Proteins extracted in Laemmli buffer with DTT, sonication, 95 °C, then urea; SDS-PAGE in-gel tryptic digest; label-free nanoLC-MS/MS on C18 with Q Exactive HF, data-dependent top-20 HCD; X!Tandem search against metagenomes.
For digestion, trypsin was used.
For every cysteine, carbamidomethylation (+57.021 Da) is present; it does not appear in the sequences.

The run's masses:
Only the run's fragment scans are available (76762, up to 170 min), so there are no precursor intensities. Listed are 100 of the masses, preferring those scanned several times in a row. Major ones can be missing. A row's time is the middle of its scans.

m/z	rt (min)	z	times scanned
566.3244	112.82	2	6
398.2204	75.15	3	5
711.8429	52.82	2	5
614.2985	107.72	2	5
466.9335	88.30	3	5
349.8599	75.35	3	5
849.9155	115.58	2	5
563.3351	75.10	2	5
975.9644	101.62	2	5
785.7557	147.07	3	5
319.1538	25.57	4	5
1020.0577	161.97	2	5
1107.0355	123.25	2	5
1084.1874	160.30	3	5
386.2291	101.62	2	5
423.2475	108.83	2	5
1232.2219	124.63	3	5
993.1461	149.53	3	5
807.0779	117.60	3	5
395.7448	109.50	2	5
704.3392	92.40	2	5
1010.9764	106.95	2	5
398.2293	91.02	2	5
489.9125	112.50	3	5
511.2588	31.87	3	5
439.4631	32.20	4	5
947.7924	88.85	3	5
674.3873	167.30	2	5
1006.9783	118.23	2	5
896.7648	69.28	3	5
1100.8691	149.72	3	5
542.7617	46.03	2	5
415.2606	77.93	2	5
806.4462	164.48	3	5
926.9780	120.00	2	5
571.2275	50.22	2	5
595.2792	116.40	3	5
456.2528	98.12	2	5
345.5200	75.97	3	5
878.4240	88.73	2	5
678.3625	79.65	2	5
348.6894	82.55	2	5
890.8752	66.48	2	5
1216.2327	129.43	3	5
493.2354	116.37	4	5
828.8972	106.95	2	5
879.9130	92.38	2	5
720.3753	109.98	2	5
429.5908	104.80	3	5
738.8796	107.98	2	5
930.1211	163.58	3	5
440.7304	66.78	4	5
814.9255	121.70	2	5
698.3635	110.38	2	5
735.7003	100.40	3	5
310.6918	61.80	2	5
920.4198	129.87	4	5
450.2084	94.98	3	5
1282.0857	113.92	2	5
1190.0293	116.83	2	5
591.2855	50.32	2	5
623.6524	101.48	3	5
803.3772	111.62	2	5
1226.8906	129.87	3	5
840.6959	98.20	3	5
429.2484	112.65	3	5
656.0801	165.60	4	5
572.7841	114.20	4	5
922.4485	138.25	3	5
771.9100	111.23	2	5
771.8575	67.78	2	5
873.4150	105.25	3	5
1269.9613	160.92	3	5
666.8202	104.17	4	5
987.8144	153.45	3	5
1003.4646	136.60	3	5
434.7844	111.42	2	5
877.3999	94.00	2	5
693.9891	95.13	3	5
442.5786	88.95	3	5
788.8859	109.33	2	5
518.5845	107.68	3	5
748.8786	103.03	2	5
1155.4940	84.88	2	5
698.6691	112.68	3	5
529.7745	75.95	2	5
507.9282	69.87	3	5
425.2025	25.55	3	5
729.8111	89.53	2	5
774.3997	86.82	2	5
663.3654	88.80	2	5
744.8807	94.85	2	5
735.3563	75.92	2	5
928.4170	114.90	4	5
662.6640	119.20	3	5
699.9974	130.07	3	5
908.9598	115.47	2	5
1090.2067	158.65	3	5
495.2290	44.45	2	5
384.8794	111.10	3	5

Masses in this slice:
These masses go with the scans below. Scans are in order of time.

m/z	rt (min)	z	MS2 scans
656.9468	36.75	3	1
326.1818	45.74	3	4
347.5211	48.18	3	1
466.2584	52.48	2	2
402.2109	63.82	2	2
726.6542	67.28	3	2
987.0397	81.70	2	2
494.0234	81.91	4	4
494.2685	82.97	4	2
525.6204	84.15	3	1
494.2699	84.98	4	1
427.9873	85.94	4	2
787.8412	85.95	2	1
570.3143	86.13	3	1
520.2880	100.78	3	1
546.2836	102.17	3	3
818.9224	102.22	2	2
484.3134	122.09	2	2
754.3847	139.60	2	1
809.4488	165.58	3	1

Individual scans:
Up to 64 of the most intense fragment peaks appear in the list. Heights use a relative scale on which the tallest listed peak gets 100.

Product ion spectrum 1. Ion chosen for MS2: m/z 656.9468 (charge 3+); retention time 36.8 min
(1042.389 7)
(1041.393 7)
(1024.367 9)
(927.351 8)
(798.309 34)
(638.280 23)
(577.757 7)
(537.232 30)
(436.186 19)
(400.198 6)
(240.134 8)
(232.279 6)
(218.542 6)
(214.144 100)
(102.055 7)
Labelled peaks:
436.186,y3 +CEK
537.232,y4 +T
638.280,y5 +T
798.309,y6 +C
927.351,y7 +E
1041.393,y8 +N
1024.367,y8-NH3
240.134,b2-NH3
102.055,immonium E
1042.389,y8 13C
Candidate peptides:
* QKDLAEENNECTTCEK | 0.90

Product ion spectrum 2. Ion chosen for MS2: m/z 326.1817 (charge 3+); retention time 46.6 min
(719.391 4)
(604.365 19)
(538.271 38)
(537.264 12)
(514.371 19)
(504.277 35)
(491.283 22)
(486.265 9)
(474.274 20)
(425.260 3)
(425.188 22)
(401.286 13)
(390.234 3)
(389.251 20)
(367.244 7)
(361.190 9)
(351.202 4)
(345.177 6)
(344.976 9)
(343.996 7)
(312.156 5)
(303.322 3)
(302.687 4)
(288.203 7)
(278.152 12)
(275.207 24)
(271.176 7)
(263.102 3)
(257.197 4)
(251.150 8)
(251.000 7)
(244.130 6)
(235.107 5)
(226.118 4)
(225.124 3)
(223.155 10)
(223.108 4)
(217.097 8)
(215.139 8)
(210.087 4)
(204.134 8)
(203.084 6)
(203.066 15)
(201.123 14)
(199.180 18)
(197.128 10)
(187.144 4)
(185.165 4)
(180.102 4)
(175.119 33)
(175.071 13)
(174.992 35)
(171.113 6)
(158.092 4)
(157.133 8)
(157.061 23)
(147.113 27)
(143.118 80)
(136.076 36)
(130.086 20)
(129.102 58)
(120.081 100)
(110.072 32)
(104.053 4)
Labelled peaks:
147.113,y1 +K
275.207,y2 +K
390.234,y3 +D
491.283,y4 +T
604.365,y5 +L
302.687,y5^2+
719.391,y6 +D
171.113,b2 +GI
129.102,y1-H2O
130.086,y1-NH3
257.197,y2-H2O
143.118,a2
345.177,internal TDK
Candidate peptides:
* GISDLTDKK | 0.98

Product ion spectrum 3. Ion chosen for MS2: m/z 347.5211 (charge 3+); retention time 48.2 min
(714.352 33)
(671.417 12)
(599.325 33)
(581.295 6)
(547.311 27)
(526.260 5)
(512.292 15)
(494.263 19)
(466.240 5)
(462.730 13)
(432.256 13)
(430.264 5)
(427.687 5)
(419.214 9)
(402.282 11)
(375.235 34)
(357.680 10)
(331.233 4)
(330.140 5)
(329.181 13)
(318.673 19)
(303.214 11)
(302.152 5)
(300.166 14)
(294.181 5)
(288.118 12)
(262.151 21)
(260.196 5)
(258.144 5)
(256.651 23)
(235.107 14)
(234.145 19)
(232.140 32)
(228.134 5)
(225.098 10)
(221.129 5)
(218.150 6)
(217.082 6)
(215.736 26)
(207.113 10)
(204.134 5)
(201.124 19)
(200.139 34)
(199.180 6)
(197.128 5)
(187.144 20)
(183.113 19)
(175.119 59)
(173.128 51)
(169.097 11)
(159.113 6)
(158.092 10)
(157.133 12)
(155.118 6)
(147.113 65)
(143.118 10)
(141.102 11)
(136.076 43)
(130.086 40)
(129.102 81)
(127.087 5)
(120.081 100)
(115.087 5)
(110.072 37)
Labelled peaks:
175.119,y1 +R
262.151,y2 +S
375.235,y3 +I
512.292,y4 +H
256.651,y4^2+
599.325,y5 +S
300.166,y5^2+
714.352,y6 +D
357.680,y6^2+
158.092,y1-NH3
462.730,y8-NH3^2+
110.072,immonium H
Candidate peptides:
* VNLDSHISR | 0.99

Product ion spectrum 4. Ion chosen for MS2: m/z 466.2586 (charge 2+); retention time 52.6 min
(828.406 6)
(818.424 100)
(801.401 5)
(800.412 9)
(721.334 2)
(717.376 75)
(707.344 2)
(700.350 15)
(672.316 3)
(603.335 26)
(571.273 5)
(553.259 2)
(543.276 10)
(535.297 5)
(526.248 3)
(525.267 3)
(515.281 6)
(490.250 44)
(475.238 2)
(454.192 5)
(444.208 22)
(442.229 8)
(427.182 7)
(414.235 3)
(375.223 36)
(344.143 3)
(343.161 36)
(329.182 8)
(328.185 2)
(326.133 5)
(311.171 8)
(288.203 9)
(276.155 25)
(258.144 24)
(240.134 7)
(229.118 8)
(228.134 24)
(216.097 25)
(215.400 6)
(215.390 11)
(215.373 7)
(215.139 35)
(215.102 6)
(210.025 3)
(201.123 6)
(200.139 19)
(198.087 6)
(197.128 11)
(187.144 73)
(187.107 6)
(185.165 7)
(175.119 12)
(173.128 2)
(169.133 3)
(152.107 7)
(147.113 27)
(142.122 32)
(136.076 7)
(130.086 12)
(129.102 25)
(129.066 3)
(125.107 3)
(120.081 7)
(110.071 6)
Labelled peaks:
147.113,y1 +K
276.155,y2 +E
375.223,y3 +V
490.250,y4 +D
603.335,y5 +I
717.376,y6 +N
818.424,y7 +T
215.139,b2 +IT
329.182,b3 +N
129.102,y1-H2O
130.086,y1-NH3
258.144,y2-H2O
700.350,y6-NH3
800.412,y7-H2O
801.401,y7-NH3
197.128,b2-H2O
311.171,b3-H2O
187.144,a2
187.107,internal DV-CO
198.087,internal TN-H2O
200.139,internal NI-CO
201.123,internal ID-CO
215.102,internal DV
216.097,internal TN
228.134,internal NI
229.118,internal ID
326.133,internal DVE-H2O
328.185,internal IDV
343.161,internal NID
344.143,internal DVE
442.229,internal NIDV
444.208,internal TNID
Candidate peptides:
* ITNIDVEK | 0.98

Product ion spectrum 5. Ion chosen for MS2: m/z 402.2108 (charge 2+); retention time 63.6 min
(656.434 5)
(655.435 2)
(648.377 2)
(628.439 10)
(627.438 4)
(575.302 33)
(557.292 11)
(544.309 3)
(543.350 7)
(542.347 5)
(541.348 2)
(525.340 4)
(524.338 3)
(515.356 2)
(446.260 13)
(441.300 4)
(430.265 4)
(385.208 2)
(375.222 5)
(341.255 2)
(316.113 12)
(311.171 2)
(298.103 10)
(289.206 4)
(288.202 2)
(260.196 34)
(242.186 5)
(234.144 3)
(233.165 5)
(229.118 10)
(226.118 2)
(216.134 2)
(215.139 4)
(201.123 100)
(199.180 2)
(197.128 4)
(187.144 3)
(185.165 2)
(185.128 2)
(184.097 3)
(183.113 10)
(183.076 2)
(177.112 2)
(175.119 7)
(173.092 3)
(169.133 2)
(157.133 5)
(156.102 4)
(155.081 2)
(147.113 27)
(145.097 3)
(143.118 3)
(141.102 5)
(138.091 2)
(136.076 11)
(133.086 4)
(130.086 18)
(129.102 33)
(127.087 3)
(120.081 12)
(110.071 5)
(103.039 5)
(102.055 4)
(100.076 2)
Labelled peaks: -
Candidate peptides: unidentified

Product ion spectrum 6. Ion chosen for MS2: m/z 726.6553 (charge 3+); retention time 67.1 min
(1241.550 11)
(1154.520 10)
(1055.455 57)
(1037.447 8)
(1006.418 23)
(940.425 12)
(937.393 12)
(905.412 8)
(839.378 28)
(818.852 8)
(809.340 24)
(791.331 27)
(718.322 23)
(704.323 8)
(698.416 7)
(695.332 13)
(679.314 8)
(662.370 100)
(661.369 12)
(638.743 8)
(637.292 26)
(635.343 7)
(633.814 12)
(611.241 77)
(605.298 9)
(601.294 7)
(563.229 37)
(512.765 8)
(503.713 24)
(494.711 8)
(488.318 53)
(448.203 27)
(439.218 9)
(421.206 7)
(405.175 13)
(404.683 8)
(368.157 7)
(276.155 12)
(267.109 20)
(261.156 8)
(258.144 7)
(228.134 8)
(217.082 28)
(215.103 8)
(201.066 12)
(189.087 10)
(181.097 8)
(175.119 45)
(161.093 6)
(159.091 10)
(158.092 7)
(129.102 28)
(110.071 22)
Labelled peaks: -
Candidate peptides: no peptide assigned

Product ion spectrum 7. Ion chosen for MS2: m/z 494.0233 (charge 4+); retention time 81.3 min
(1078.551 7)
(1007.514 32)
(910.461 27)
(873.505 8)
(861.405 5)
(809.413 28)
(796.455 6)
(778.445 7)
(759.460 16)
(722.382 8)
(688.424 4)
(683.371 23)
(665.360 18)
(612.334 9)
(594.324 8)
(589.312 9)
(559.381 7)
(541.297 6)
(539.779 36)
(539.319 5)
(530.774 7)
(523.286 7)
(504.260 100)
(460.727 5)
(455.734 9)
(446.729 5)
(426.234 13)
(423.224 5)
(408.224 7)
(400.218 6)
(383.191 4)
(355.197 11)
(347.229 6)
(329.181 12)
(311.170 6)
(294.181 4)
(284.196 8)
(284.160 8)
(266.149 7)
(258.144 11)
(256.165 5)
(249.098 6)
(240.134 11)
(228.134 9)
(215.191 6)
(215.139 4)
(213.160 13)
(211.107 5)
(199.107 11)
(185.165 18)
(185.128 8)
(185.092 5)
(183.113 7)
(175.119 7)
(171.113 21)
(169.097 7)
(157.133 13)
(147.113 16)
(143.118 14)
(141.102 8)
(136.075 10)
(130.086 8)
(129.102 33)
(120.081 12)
Labelled peaks:
147.113,y1 +K
423.224,y3 +FE
665.360,y5 +NK
722.382,y6 +G
809.413,y7 +S
910.461,y8 +T
455.734,y8^2+
1007.514,y9 +P
504.260,y9^2+
1078.551,y10 +A
539.779,y10^2+
589.312,y11^2+ +V
258.144,b2 +EK
355.197,b3 +P
541.297,b5 +SV
612.334,b6 +A
683.371,b7 +A
796.455,b8 +I
129.102,y1-H2O
130.086,y1-NH3
446.729,y8-H2O^2+
530.774,y10-H2O^2+
240.134,b2-H2O
169.097,b3-H2O^2+
523.286,b5-H2O
594.324,b6-H2O
778.445,b8-H2O
143.118,internal VA-CO
157.133,internal AI-CO
171.113,internal VA
185.092,internal PS
185.128,internal AI
185.165,internal IV-CO
199.107,internal PT
213.160,internal IV
256.165,internal AAI
266.149,internal PSV-H2O
284.160,internal PSV
284.196,internal AIV
329.181,internal SVAA
426.234,internal PSVAA
539.319,internal PSVAAI
120.081,immonium F
Candidate peptides:
* EKPSVAAIVAPTSGNKFEK | 0.99

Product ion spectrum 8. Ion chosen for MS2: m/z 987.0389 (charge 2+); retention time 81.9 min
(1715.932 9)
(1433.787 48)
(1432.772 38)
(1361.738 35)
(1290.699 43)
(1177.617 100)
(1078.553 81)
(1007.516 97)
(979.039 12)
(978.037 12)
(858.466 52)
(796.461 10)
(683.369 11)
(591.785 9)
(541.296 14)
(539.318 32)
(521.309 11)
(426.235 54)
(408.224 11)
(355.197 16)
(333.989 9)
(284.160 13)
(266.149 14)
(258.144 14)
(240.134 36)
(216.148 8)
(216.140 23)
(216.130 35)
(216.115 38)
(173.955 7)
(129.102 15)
The same neutral mass as scan 7, in a different charge state. Recurring here: that scan's b2, b3, b5, b7, b8, y9 and y10.
Labelled peaks:
1007.516,y9
1078.553,y10 +A
1177.617,y11 +V
1290.699,y12 +I
1361.738,y13 +A
1432.772,y14 +A
1715.932,y17 +PSV
858.466,y17^2+
258.144,b2 +EK
355.197,b3 +P
541.296,b5 +SV
683.369,b7 +AA
796.461,b8 +I
129.102,y1-H2O
240.134,b2-H2O
978.037,precursor-H2O^2+
266.149,internal PSV-H2O
284.160,internal PSV
426.235,internal PSVAA
539.318,internal PSVAAI
1433.787,y14 13C
Candidate peptides:
* EKPSVAAIVAPTSGNKFEK | 0.90

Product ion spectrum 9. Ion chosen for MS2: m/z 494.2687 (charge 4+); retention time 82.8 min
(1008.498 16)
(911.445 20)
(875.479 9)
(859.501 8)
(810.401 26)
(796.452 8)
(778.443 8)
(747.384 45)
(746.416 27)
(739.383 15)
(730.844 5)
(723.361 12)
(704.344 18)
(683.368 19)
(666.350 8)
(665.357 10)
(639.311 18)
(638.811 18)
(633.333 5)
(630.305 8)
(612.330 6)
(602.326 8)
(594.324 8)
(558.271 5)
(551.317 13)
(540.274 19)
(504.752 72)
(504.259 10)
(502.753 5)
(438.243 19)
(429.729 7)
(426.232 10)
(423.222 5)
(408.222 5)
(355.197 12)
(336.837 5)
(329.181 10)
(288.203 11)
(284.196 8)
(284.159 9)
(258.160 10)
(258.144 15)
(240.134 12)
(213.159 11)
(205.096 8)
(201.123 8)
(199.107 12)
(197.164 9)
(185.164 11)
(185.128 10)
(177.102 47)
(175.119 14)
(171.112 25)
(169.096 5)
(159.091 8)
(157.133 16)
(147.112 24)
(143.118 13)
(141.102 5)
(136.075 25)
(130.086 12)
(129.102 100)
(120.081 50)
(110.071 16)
Relative to scan 7, the neutral mass is about 0.98 Da heavier. Recurring here: scan 7's b2, b3, b6, b7, b8, y1 and y3. Moved by the same mass: that scan's y5 to 666.350, y6 to 723.361, y7 to 810.401, y8 to 911.445, y9 to 1008.498.
Labelled peaks:
147.112,y1 +K
423.222,y3 +FE
551.317,y4 +K
666.350,y5 +N[+0.9840]
723.361,y6 +G
810.401,y7 +S
911.445,y8 +T
1008.498,y9 +P
504.752,y9^2+
336.837,y9^3+
540.274,y10^2+ +A
258.144,b2 +EK
355.197,b3 +P
612.330,b6 +SVA
683.368,b7 +A
796.452,b8 +I
129.102,y1-H2O
130.086,y1-NH3
240.134,b2-H2O
169.096,b3-H2O^2+
594.324,b6-H2O
665.357,b7-H2O
778.443,b8-H2O
284.159,internal PSV
284.196,internal AIV
329.181,internal SVAA
426.232,internal PSVAA
120.081,immonium F
Candidate peptides:
* EKPSVAAIVAPTSGN[+0.9840]KFEK | 0.99

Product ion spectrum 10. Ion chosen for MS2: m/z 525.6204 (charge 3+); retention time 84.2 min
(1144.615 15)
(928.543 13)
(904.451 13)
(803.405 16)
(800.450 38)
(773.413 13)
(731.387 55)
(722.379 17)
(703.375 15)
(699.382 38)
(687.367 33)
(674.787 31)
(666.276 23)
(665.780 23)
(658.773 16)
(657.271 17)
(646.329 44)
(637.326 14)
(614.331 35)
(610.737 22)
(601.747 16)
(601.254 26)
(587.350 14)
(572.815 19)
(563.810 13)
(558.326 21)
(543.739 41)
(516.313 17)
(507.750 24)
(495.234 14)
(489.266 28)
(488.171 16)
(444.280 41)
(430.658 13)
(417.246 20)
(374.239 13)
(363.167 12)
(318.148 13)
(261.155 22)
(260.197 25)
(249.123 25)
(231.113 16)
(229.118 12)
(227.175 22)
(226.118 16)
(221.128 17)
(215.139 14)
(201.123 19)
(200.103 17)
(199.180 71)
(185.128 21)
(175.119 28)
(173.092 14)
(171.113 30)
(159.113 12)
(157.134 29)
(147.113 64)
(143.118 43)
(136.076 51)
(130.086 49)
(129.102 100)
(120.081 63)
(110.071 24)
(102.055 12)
Labelled peaks:
147.113,y1 +K
260.197,y2 +L
444.280,y4 +PS
558.326,y5 +N
687.367,y6 +E
800.450,y7 +I
928.543,y8 +K
1144.615,y10 +TD
572.815,y10^2+
646.329,y11^2+ +M[+15.9949]
731.387,y13^2+ +GI
171.113,b2 +LG
129.102,y1-H2O
130.086,y1-NH3
563.810,y10-H2O^2+
614.331,y11-CH4SO^2+
637.326,y11-H2O^2+
699.382,y13-CH4SO^2+
722.379,y13-H2O^2+
143.118,a2
318.148,internal GIM[+15.9949]
102.055,immonium E
Candidate peptides:
* LGIM[+15.9949]TDKIENPSLK | 0.99

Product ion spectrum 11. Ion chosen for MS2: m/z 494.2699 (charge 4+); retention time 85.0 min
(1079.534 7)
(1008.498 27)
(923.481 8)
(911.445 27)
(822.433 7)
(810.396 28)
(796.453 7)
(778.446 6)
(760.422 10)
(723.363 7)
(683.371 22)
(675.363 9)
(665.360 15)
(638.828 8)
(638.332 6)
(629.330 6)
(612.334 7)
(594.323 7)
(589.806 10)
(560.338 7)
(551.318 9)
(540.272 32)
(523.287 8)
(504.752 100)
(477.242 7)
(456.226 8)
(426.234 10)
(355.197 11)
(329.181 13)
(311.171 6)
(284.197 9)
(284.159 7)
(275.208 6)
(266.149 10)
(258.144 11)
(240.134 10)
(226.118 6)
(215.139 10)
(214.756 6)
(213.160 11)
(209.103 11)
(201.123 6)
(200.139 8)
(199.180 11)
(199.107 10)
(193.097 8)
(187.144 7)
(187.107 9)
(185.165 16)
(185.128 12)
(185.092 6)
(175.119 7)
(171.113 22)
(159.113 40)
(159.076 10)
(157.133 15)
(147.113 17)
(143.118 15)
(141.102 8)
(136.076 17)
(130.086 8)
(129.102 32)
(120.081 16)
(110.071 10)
The same precursor as scan 9, but 2 min later. The peaks in common include that scan's y1, y4, y6, y7, y8, y9, y9^2+ and y10^2+.
Labelled peaks:
147.113,y1 +K
551.318,y4 +KFE
723.363,y6 +GN[+0.9840]
810.396,y7 +S
911.445,y8 +T
456.226,y8^2+
1008.498,y9 +P
504.752,y9^2+
1079.534,y10 +A
540.272,y10^2+
589.806,y11^2+ +V
258.144,b2 +EK
355.197,b3 +P
612.334,b6 +SVA
683.371,b7 +A
796.453,b8 +I
129.102,y1-H2O
130.086,y1-NH3
240.134,b2-H2O
523.287,b5-H2O
594.323,b6-H2O
665.360,b7-H2O
778.446,b8-H2O
143.118,internal VA-CO
157.133,internal AI-CO
159.113,internal SV-CO
171.113,internal VA
185.092,internal PS
185.128,internal AI
185.165,internal IV-CO
187.107,internal SV
199.107,internal PT
213.160,internal IV
266.149,internal PSV-H2O
284.159,internal PSV
284.197,internal AIV
329.181,internal SVAA
426.234,internal PSVAA
120.081,immonium F
Candidate peptides:
* EKPSVAAIVAPTSGN[+0.9840]KFEK | 0.98

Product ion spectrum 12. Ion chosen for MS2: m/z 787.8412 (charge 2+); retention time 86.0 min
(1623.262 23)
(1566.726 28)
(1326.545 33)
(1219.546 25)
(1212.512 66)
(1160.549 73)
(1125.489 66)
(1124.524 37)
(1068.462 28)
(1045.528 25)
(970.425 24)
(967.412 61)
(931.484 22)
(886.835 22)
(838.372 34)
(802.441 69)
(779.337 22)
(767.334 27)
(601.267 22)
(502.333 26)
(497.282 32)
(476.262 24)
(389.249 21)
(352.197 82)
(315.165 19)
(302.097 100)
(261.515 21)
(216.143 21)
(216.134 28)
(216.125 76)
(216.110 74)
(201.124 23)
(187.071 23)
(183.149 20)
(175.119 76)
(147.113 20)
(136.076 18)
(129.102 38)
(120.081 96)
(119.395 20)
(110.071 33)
Labelled peaks:
175.119,y1 +R
476.262,y4 +GML
767.334,y6 +CM
838.372,y7 +A
967.412,y8 +E
1068.462,y9 +T
1125.489,y10 +G
1212.512,y11 +S
1326.545,y12 +N
779.337,precursor-NH3^2+
120.081,immonium F
Candidate peptides:
* FTNSGTEACMGMLR | 0.50
* FTNSGTEACMGMIR | 0.50
These differ only by I and L, which have the same mass.

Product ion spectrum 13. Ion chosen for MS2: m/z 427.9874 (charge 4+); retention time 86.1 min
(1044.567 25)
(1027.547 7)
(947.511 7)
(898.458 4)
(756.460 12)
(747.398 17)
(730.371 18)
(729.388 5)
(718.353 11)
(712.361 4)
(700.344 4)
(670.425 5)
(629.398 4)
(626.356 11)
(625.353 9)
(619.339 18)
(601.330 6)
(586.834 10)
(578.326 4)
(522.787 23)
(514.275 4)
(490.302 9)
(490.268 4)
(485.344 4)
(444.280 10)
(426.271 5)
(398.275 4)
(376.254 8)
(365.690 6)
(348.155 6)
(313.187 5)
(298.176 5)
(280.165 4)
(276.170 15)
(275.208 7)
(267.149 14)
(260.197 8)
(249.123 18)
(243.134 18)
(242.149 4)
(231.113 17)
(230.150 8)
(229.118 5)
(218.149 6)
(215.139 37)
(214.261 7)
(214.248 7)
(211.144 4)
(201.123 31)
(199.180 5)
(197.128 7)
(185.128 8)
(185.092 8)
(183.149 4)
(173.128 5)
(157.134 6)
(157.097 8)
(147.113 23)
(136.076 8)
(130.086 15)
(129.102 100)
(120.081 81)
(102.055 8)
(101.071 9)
Labelled peaks:
147.113,y1 +K
275.208,y2 +K
376.254,y3 +T
490.302,y4 +N
619.339,y5 +E
747.398,y6 +Q
947.511,y8 +SI
1044.567,y9 +P
522.787,y9^2+
586.834,y10^2+ +K
243.134,b2 +IE
129.102,y1-H2O
130.086,y1-NH3
601.330,y5-H2O
729.388,y6-H2O
730.371,y6-NH3
365.690,y6-NH3^2+
1027.547,y9-NH3
514.275,y9-NH3^2+
578.326,y10-NH3^2+
215.139,a2
157.097,internal PS-CO
173.128,internal SI-CO
185.092,internal PS
201.123,internal SI
230.150,internal TK
242.149,internal IQ
276.170,internal FK
280.165,internal PSI-H2O
298.176,internal PSI
313.187,internal KPS
426.271,internal KPSI
101.071,immonium Q
102.055,immonium E
120.081,immonium F
Candidate peptides:
* IEFFKPSIQENTKK | 0.99

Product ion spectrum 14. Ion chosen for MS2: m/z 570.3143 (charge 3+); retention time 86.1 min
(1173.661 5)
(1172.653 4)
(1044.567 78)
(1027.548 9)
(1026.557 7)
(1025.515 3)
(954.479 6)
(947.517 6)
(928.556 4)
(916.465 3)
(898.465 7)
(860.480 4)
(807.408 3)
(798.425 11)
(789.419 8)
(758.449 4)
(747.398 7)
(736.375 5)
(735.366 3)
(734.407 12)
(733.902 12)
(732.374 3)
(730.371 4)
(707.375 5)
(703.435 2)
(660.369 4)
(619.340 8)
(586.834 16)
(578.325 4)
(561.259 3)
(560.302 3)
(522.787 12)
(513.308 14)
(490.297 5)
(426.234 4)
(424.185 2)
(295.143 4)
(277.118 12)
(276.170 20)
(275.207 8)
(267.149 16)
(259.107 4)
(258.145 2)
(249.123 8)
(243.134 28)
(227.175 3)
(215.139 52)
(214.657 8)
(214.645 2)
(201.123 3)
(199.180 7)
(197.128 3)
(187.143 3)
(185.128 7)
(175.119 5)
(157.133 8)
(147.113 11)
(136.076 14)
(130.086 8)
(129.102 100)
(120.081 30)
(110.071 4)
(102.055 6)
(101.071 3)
Same neutral mass as scan 13, in a different charge state and at about the same time. Shared peaks include scan 13's y2, y4, y5, y6, y8, y9, y9^2+ and y10^2+.
Labelled peaks:
147.113,y1 +K
275.207,y2 +K
490.297,y4 +NT
619.340,y5 +E
747.398,y6 +Q
860.480,y7 +I
947.517,y8 +S
1044.567,y9 +P
522.787,y9^2+
1172.653,y10 +K
586.834,y10^2+
660.369,y11^2+ +F
733.902,y12^2+ +F
798.425,y13^2+ +E
243.134,b2 +IE
129.102,y1-H2O
130.086,y1-NH3
730.371,y6-NH3
1026.557,y9-H2O
1027.548,y9-NH3
578.325,y10-NH3^2+
789.419,y13-H2O^2+
215.139,a2
201.123,internal SI
249.123,internal EF-CO
259.107,internal EF-H2O
267.149,internal FF-CO
276.170,internal FK
277.118,internal EF
295.143,internal FF
424.185,internal EFF
426.234,internal PSIQ
101.071,immonium Q
102.055,immonium E
120.081,immonium F
734.407,y12^2+ 13C
1173.661,y10 13C
Candidate peptides:
* IEFFKPSIQENTKK | 0.99

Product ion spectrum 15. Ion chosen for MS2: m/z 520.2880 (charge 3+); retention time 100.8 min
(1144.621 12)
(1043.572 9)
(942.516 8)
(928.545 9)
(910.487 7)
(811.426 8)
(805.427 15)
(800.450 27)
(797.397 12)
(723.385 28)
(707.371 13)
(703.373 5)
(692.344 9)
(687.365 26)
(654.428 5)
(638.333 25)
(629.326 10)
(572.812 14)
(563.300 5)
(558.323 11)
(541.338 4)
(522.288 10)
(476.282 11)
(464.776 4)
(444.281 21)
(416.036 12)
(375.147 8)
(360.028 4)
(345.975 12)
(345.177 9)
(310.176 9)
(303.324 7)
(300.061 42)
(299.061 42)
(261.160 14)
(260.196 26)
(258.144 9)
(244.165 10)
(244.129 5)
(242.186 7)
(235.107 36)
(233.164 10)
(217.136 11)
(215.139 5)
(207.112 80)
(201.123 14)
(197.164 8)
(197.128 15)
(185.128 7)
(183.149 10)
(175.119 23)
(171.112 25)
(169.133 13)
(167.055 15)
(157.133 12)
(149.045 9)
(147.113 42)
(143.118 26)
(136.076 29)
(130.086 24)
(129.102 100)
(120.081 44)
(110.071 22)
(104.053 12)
Against scan 10, this peptide measures about 16.00 Da lighter. Shared peaks include that scan's y2, y4, y5, y6, y7, y8, y10 and y10^2+. Moved by the same mass, divided by the ion's charge: that scan's y11^2+ to 638.333, y13^2+ to 723.385.
Labelled peaks:
147.113,y1 +K
260.196,y2 +L
444.281,y4 +PS
558.323,y5 +N
687.365,y6 +E
800.450,y7 +I
928.545,y8 +K
464.776,y8^2+
1043.572,y9 +D
522.288,y9^2+
1144.621,y10 +T
572.812,y10^2+
638.333,y11^2+ +M
723.385,y13^2+ +GI
171.112,b2 +LG
129.102,y1-H2O
130.086,y1-NH3
242.186,y2-H2O
629.326,y11-H2O^2+
143.118,a2
345.177,internal TDK
104.053,immonium M
Candidate peptides:
* LGIMTDKIENPSLK | 0.99

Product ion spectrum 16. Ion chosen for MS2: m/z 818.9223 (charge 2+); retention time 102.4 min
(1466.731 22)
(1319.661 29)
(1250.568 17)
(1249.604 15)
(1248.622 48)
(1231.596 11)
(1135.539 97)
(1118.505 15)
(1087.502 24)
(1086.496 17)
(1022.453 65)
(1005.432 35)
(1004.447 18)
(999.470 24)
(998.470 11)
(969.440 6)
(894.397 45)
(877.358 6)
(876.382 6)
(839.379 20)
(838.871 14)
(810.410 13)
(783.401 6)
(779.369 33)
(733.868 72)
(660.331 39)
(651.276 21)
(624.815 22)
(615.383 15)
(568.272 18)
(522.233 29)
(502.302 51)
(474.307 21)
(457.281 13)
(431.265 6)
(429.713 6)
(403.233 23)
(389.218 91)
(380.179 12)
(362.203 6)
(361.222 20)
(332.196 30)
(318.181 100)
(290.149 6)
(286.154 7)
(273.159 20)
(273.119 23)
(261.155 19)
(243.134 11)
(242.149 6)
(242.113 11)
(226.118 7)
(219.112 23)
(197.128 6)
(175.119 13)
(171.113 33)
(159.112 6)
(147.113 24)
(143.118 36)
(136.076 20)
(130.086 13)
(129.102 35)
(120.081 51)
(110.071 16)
Labelled peaks:
147.113,y1 +K
261.155,y2 +N
362.203,y3 +T
522.233,y4 +C
651.276,y5 +E
779.369,y6 +K
894.397,y7 +D
1022.453,y8 +Q
1135.539,y9 +L
568.272,y9^2+
1248.622,y10 +L
624.815,y10^2+
1319.661,y11 +A
660.331,y11^2+
1466.731,y12 +F
733.868,y12^2+
783.401,y13^2+ +V
171.113,b2 +AV
318.181,b3 +F
389.218,b4 +A
502.302,b5 +L
615.383,b6 +L
129.102,y1-H2O
130.086,y1-NH3
876.382,y7-H2O
1004.447,y8-H2O
1005.432,y8-NH3
1118.505,y9-NH3
1231.596,y10-NH3
143.118,a2
361.222,a4
474.307,a5
810.410,precursor-NH3^2+
219.112,internal FA
242.149,internal LQ
332.196,internal FAL
431.265,internal VFAL
120.081,immonium F
Candidate peptides:
* AVFALLQDKECTNK | 0.99

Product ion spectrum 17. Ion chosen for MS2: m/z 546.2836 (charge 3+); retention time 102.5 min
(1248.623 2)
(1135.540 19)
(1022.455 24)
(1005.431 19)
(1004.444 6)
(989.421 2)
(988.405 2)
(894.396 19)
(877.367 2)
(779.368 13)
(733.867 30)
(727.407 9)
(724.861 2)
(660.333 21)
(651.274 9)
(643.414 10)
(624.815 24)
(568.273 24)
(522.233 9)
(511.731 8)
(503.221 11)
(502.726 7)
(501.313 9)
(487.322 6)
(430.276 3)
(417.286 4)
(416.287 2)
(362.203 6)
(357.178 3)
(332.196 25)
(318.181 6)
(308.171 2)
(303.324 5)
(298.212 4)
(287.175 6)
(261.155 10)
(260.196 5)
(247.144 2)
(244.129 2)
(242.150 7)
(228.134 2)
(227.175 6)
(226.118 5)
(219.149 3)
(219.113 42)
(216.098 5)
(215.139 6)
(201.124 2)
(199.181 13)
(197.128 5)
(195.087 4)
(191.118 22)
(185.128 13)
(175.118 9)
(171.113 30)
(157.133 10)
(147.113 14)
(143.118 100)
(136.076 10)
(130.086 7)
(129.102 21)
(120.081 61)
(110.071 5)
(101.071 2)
Same neutral mass as scan 16, in a different charge state and at about the same time. Recurring here: scan 16's y7, y8, y9, y9^2+, y10, y10^2+, y11^2+ and y12^2+.
Labelled peaks:
147.113,y1 +K
261.155,y2 +N
362.203,y3 +T
522.233,y4 +C
651.274,y5 +E
779.368,y6 +K
894.396,y7 +D
1022.455,y8 +Q
511.731,y8^2+
1135.540,y9 +L
568.273,y9^2+
1248.623,y10 +L
624.815,y10^2+
660.333,y11^2+ +A
733.867,y12^2+ +F
171.113,b2 +AV
318.181,b3 +F
129.102,y1-H2O
130.086,y1-NH3
244.129,y2-NH3
877.367,y7-NH3
1004.444,y8-H2O
1005.431,y8-NH3
502.726,y8-H2O^2+
503.221,y8-NH3^2+
724.861,y12-H2O^2+
143.118,a2
157.133,internal AL-CO
185.128,internal AL
191.118,internal FA-CO
199.181,internal LL-CO
216.098,internal TN
219.113,internal FA
219.149,internal VF-CO
227.175,internal LL
242.150,internal LQ
247.144,internal VF
298.212,internal ALL
332.196,internal FAL
357.178,internal LQD
101.071,immonium Q
120.081,immonium F
Candidate peptides:
* AVFALLQDKECTNK | 0.99

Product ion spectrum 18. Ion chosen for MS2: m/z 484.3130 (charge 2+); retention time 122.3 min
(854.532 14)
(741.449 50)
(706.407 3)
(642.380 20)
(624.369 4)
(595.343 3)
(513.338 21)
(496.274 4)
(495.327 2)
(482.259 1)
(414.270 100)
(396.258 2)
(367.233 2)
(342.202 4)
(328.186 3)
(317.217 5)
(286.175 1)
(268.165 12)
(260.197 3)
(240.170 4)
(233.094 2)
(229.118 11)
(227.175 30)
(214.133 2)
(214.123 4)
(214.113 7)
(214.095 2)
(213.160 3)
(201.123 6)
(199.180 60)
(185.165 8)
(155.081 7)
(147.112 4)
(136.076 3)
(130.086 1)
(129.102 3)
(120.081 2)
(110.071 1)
Labelled peaks:
147.112,y1 +K
260.197,y2 +I
317.217,y3 +G
414.270,y4 +P
513.338,y5 +V
642.380,y6 +E
741.449,y7 +V
854.532,y8 +L
227.175,b2 +IL
129.102,y1-H2O
130.086,y1-NH3
396.258,y4-H2O
624.369,y6-H2O
199.180,a2
155.081,internal PG
185.165,internal LV-CO
201.123,internal VE-CO
213.160,internal LV
229.118,internal VE
268.165,internal PGI
328.186,internal VEV
342.202,internal LVE
367.233,internal VPGI
Candidate peptides:
* ILVEVPGIK | 0.99

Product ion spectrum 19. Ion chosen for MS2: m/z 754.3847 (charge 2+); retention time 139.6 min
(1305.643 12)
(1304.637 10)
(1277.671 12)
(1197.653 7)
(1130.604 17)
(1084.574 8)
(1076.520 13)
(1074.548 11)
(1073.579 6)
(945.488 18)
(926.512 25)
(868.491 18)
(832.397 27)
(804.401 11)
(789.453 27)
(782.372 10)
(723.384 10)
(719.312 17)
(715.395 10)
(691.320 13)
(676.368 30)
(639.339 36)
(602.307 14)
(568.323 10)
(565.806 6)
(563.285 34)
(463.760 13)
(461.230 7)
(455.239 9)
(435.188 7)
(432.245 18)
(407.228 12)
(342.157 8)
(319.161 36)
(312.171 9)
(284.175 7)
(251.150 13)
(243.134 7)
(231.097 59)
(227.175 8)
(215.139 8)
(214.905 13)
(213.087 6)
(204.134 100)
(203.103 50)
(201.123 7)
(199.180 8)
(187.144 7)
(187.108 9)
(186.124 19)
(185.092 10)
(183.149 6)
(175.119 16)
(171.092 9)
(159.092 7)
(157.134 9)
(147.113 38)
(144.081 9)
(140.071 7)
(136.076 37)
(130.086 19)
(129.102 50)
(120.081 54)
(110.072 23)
Labelled peaks:
147.113,y1 +K
204.134,y2 +G
319.161,y3 +D
432.245,y4 +L
563.285,y5 +M
676.368,y6 +I
789.453,y7 +L
926.512,y8 +H
463.760,y8^2+
1073.579,y9 +F
1130.604,y10 +G
565.806,y10^2+
1277.671,y11 +F
639.339,y11^2+
231.097,b2 +TQ[+0.9840]
435.188,b4 +FG
719.312,b6 +FH
832.397,b7 +L
945.488,b8 +I
1076.520,b9 +M
1304.637,b11 +LD
129.102,y1-H2O
130.086,y1-NH3
186.124,y2-H2O
187.108,y2-NH3
213.087,b2-H2O
203.103,a2
691.320,a6
804.401,a7
199.180,internal LI-CO
227.175,internal LI
251.150,internal HL
342.157,internal GFH
455.239,internal GFHL
110.072,immonium H
120.081,immonium F
1305.643,b11 13C
Candidate peptides:
* TQ[+0.9840]FGFHLIMLDGK | 0.99

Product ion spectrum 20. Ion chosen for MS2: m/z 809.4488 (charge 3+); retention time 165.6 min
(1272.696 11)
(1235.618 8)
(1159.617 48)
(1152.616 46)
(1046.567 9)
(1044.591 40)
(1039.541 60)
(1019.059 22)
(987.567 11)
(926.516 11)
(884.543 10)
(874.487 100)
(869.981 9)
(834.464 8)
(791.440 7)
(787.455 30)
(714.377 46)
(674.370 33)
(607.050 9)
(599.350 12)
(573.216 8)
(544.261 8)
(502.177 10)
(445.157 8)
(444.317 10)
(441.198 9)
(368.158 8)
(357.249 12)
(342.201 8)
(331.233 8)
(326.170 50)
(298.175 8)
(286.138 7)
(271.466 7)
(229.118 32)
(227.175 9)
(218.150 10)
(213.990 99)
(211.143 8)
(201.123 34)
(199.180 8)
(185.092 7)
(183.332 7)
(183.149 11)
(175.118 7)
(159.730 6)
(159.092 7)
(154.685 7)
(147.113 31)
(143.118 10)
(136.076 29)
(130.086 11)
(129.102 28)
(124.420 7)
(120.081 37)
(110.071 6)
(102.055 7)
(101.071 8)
Labelled peaks:
147.113,y1 +K
218.150,y2 +A
674.370,y6
787.455,y7 +L
874.487,y8 +S
987.567,y9 +I
1044.591,y10 +G
1159.617,y11 +D
1272.696,y12 +I
599.350,b6
714.377,b7 +D
1039.541,b10 +PID
1152.616,b11 +L
129.102,y1-H2O
130.086,y1-NH3
201.123,y2-NH3
183.149,internal PI-CO
199.180,internal LI-CO
211.143,internal PI
227.175,internal LI
229.118,internal LD
286.138,internal IDG
326.170,internal LDP
342.201,internal IDL
441.198,internal DPID
102.055,immonium E
Candidate peptides:
* SKGNVLDPIDLIDGISLEDLVAK selected as M+2 | 0.99

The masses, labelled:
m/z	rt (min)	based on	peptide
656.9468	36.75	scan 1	QKDLAEENNECTTCEK
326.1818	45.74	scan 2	GISDLTDKK
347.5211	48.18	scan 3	VNLDSHISR
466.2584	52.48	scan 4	ITNIDVEK
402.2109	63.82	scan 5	not assigned
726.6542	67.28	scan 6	not assigned
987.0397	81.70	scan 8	EKPSVAAIVAPTSGNKFEK
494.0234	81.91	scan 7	EKPSVAAIVAPTSGNKFEK
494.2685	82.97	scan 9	EKPSVAAIVAPTSGN[+0.9840]KFEK
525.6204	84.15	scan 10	LGIM[+15.9949]TDKIENPSLK
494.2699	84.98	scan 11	EKPSVAAIVAPTSGN[+0.9840]KFEK
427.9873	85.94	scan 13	IEFFKPSIQENTKK
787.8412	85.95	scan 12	FTNSGTEACMGMLR (I or L uncertain)
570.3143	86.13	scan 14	IEFFKPSIQENTKK
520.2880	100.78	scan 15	LGIMTDKIENPSLK
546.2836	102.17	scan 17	AVFALLQDKECTNK
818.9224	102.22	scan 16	AVFALLQDKECTNK
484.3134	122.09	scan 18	ILVEVPGIK
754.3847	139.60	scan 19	TQ[+0.9840]FGFHLIMLDGK
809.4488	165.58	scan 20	SKGNVLDPIDLIDGISLEDLVAK selected as M+2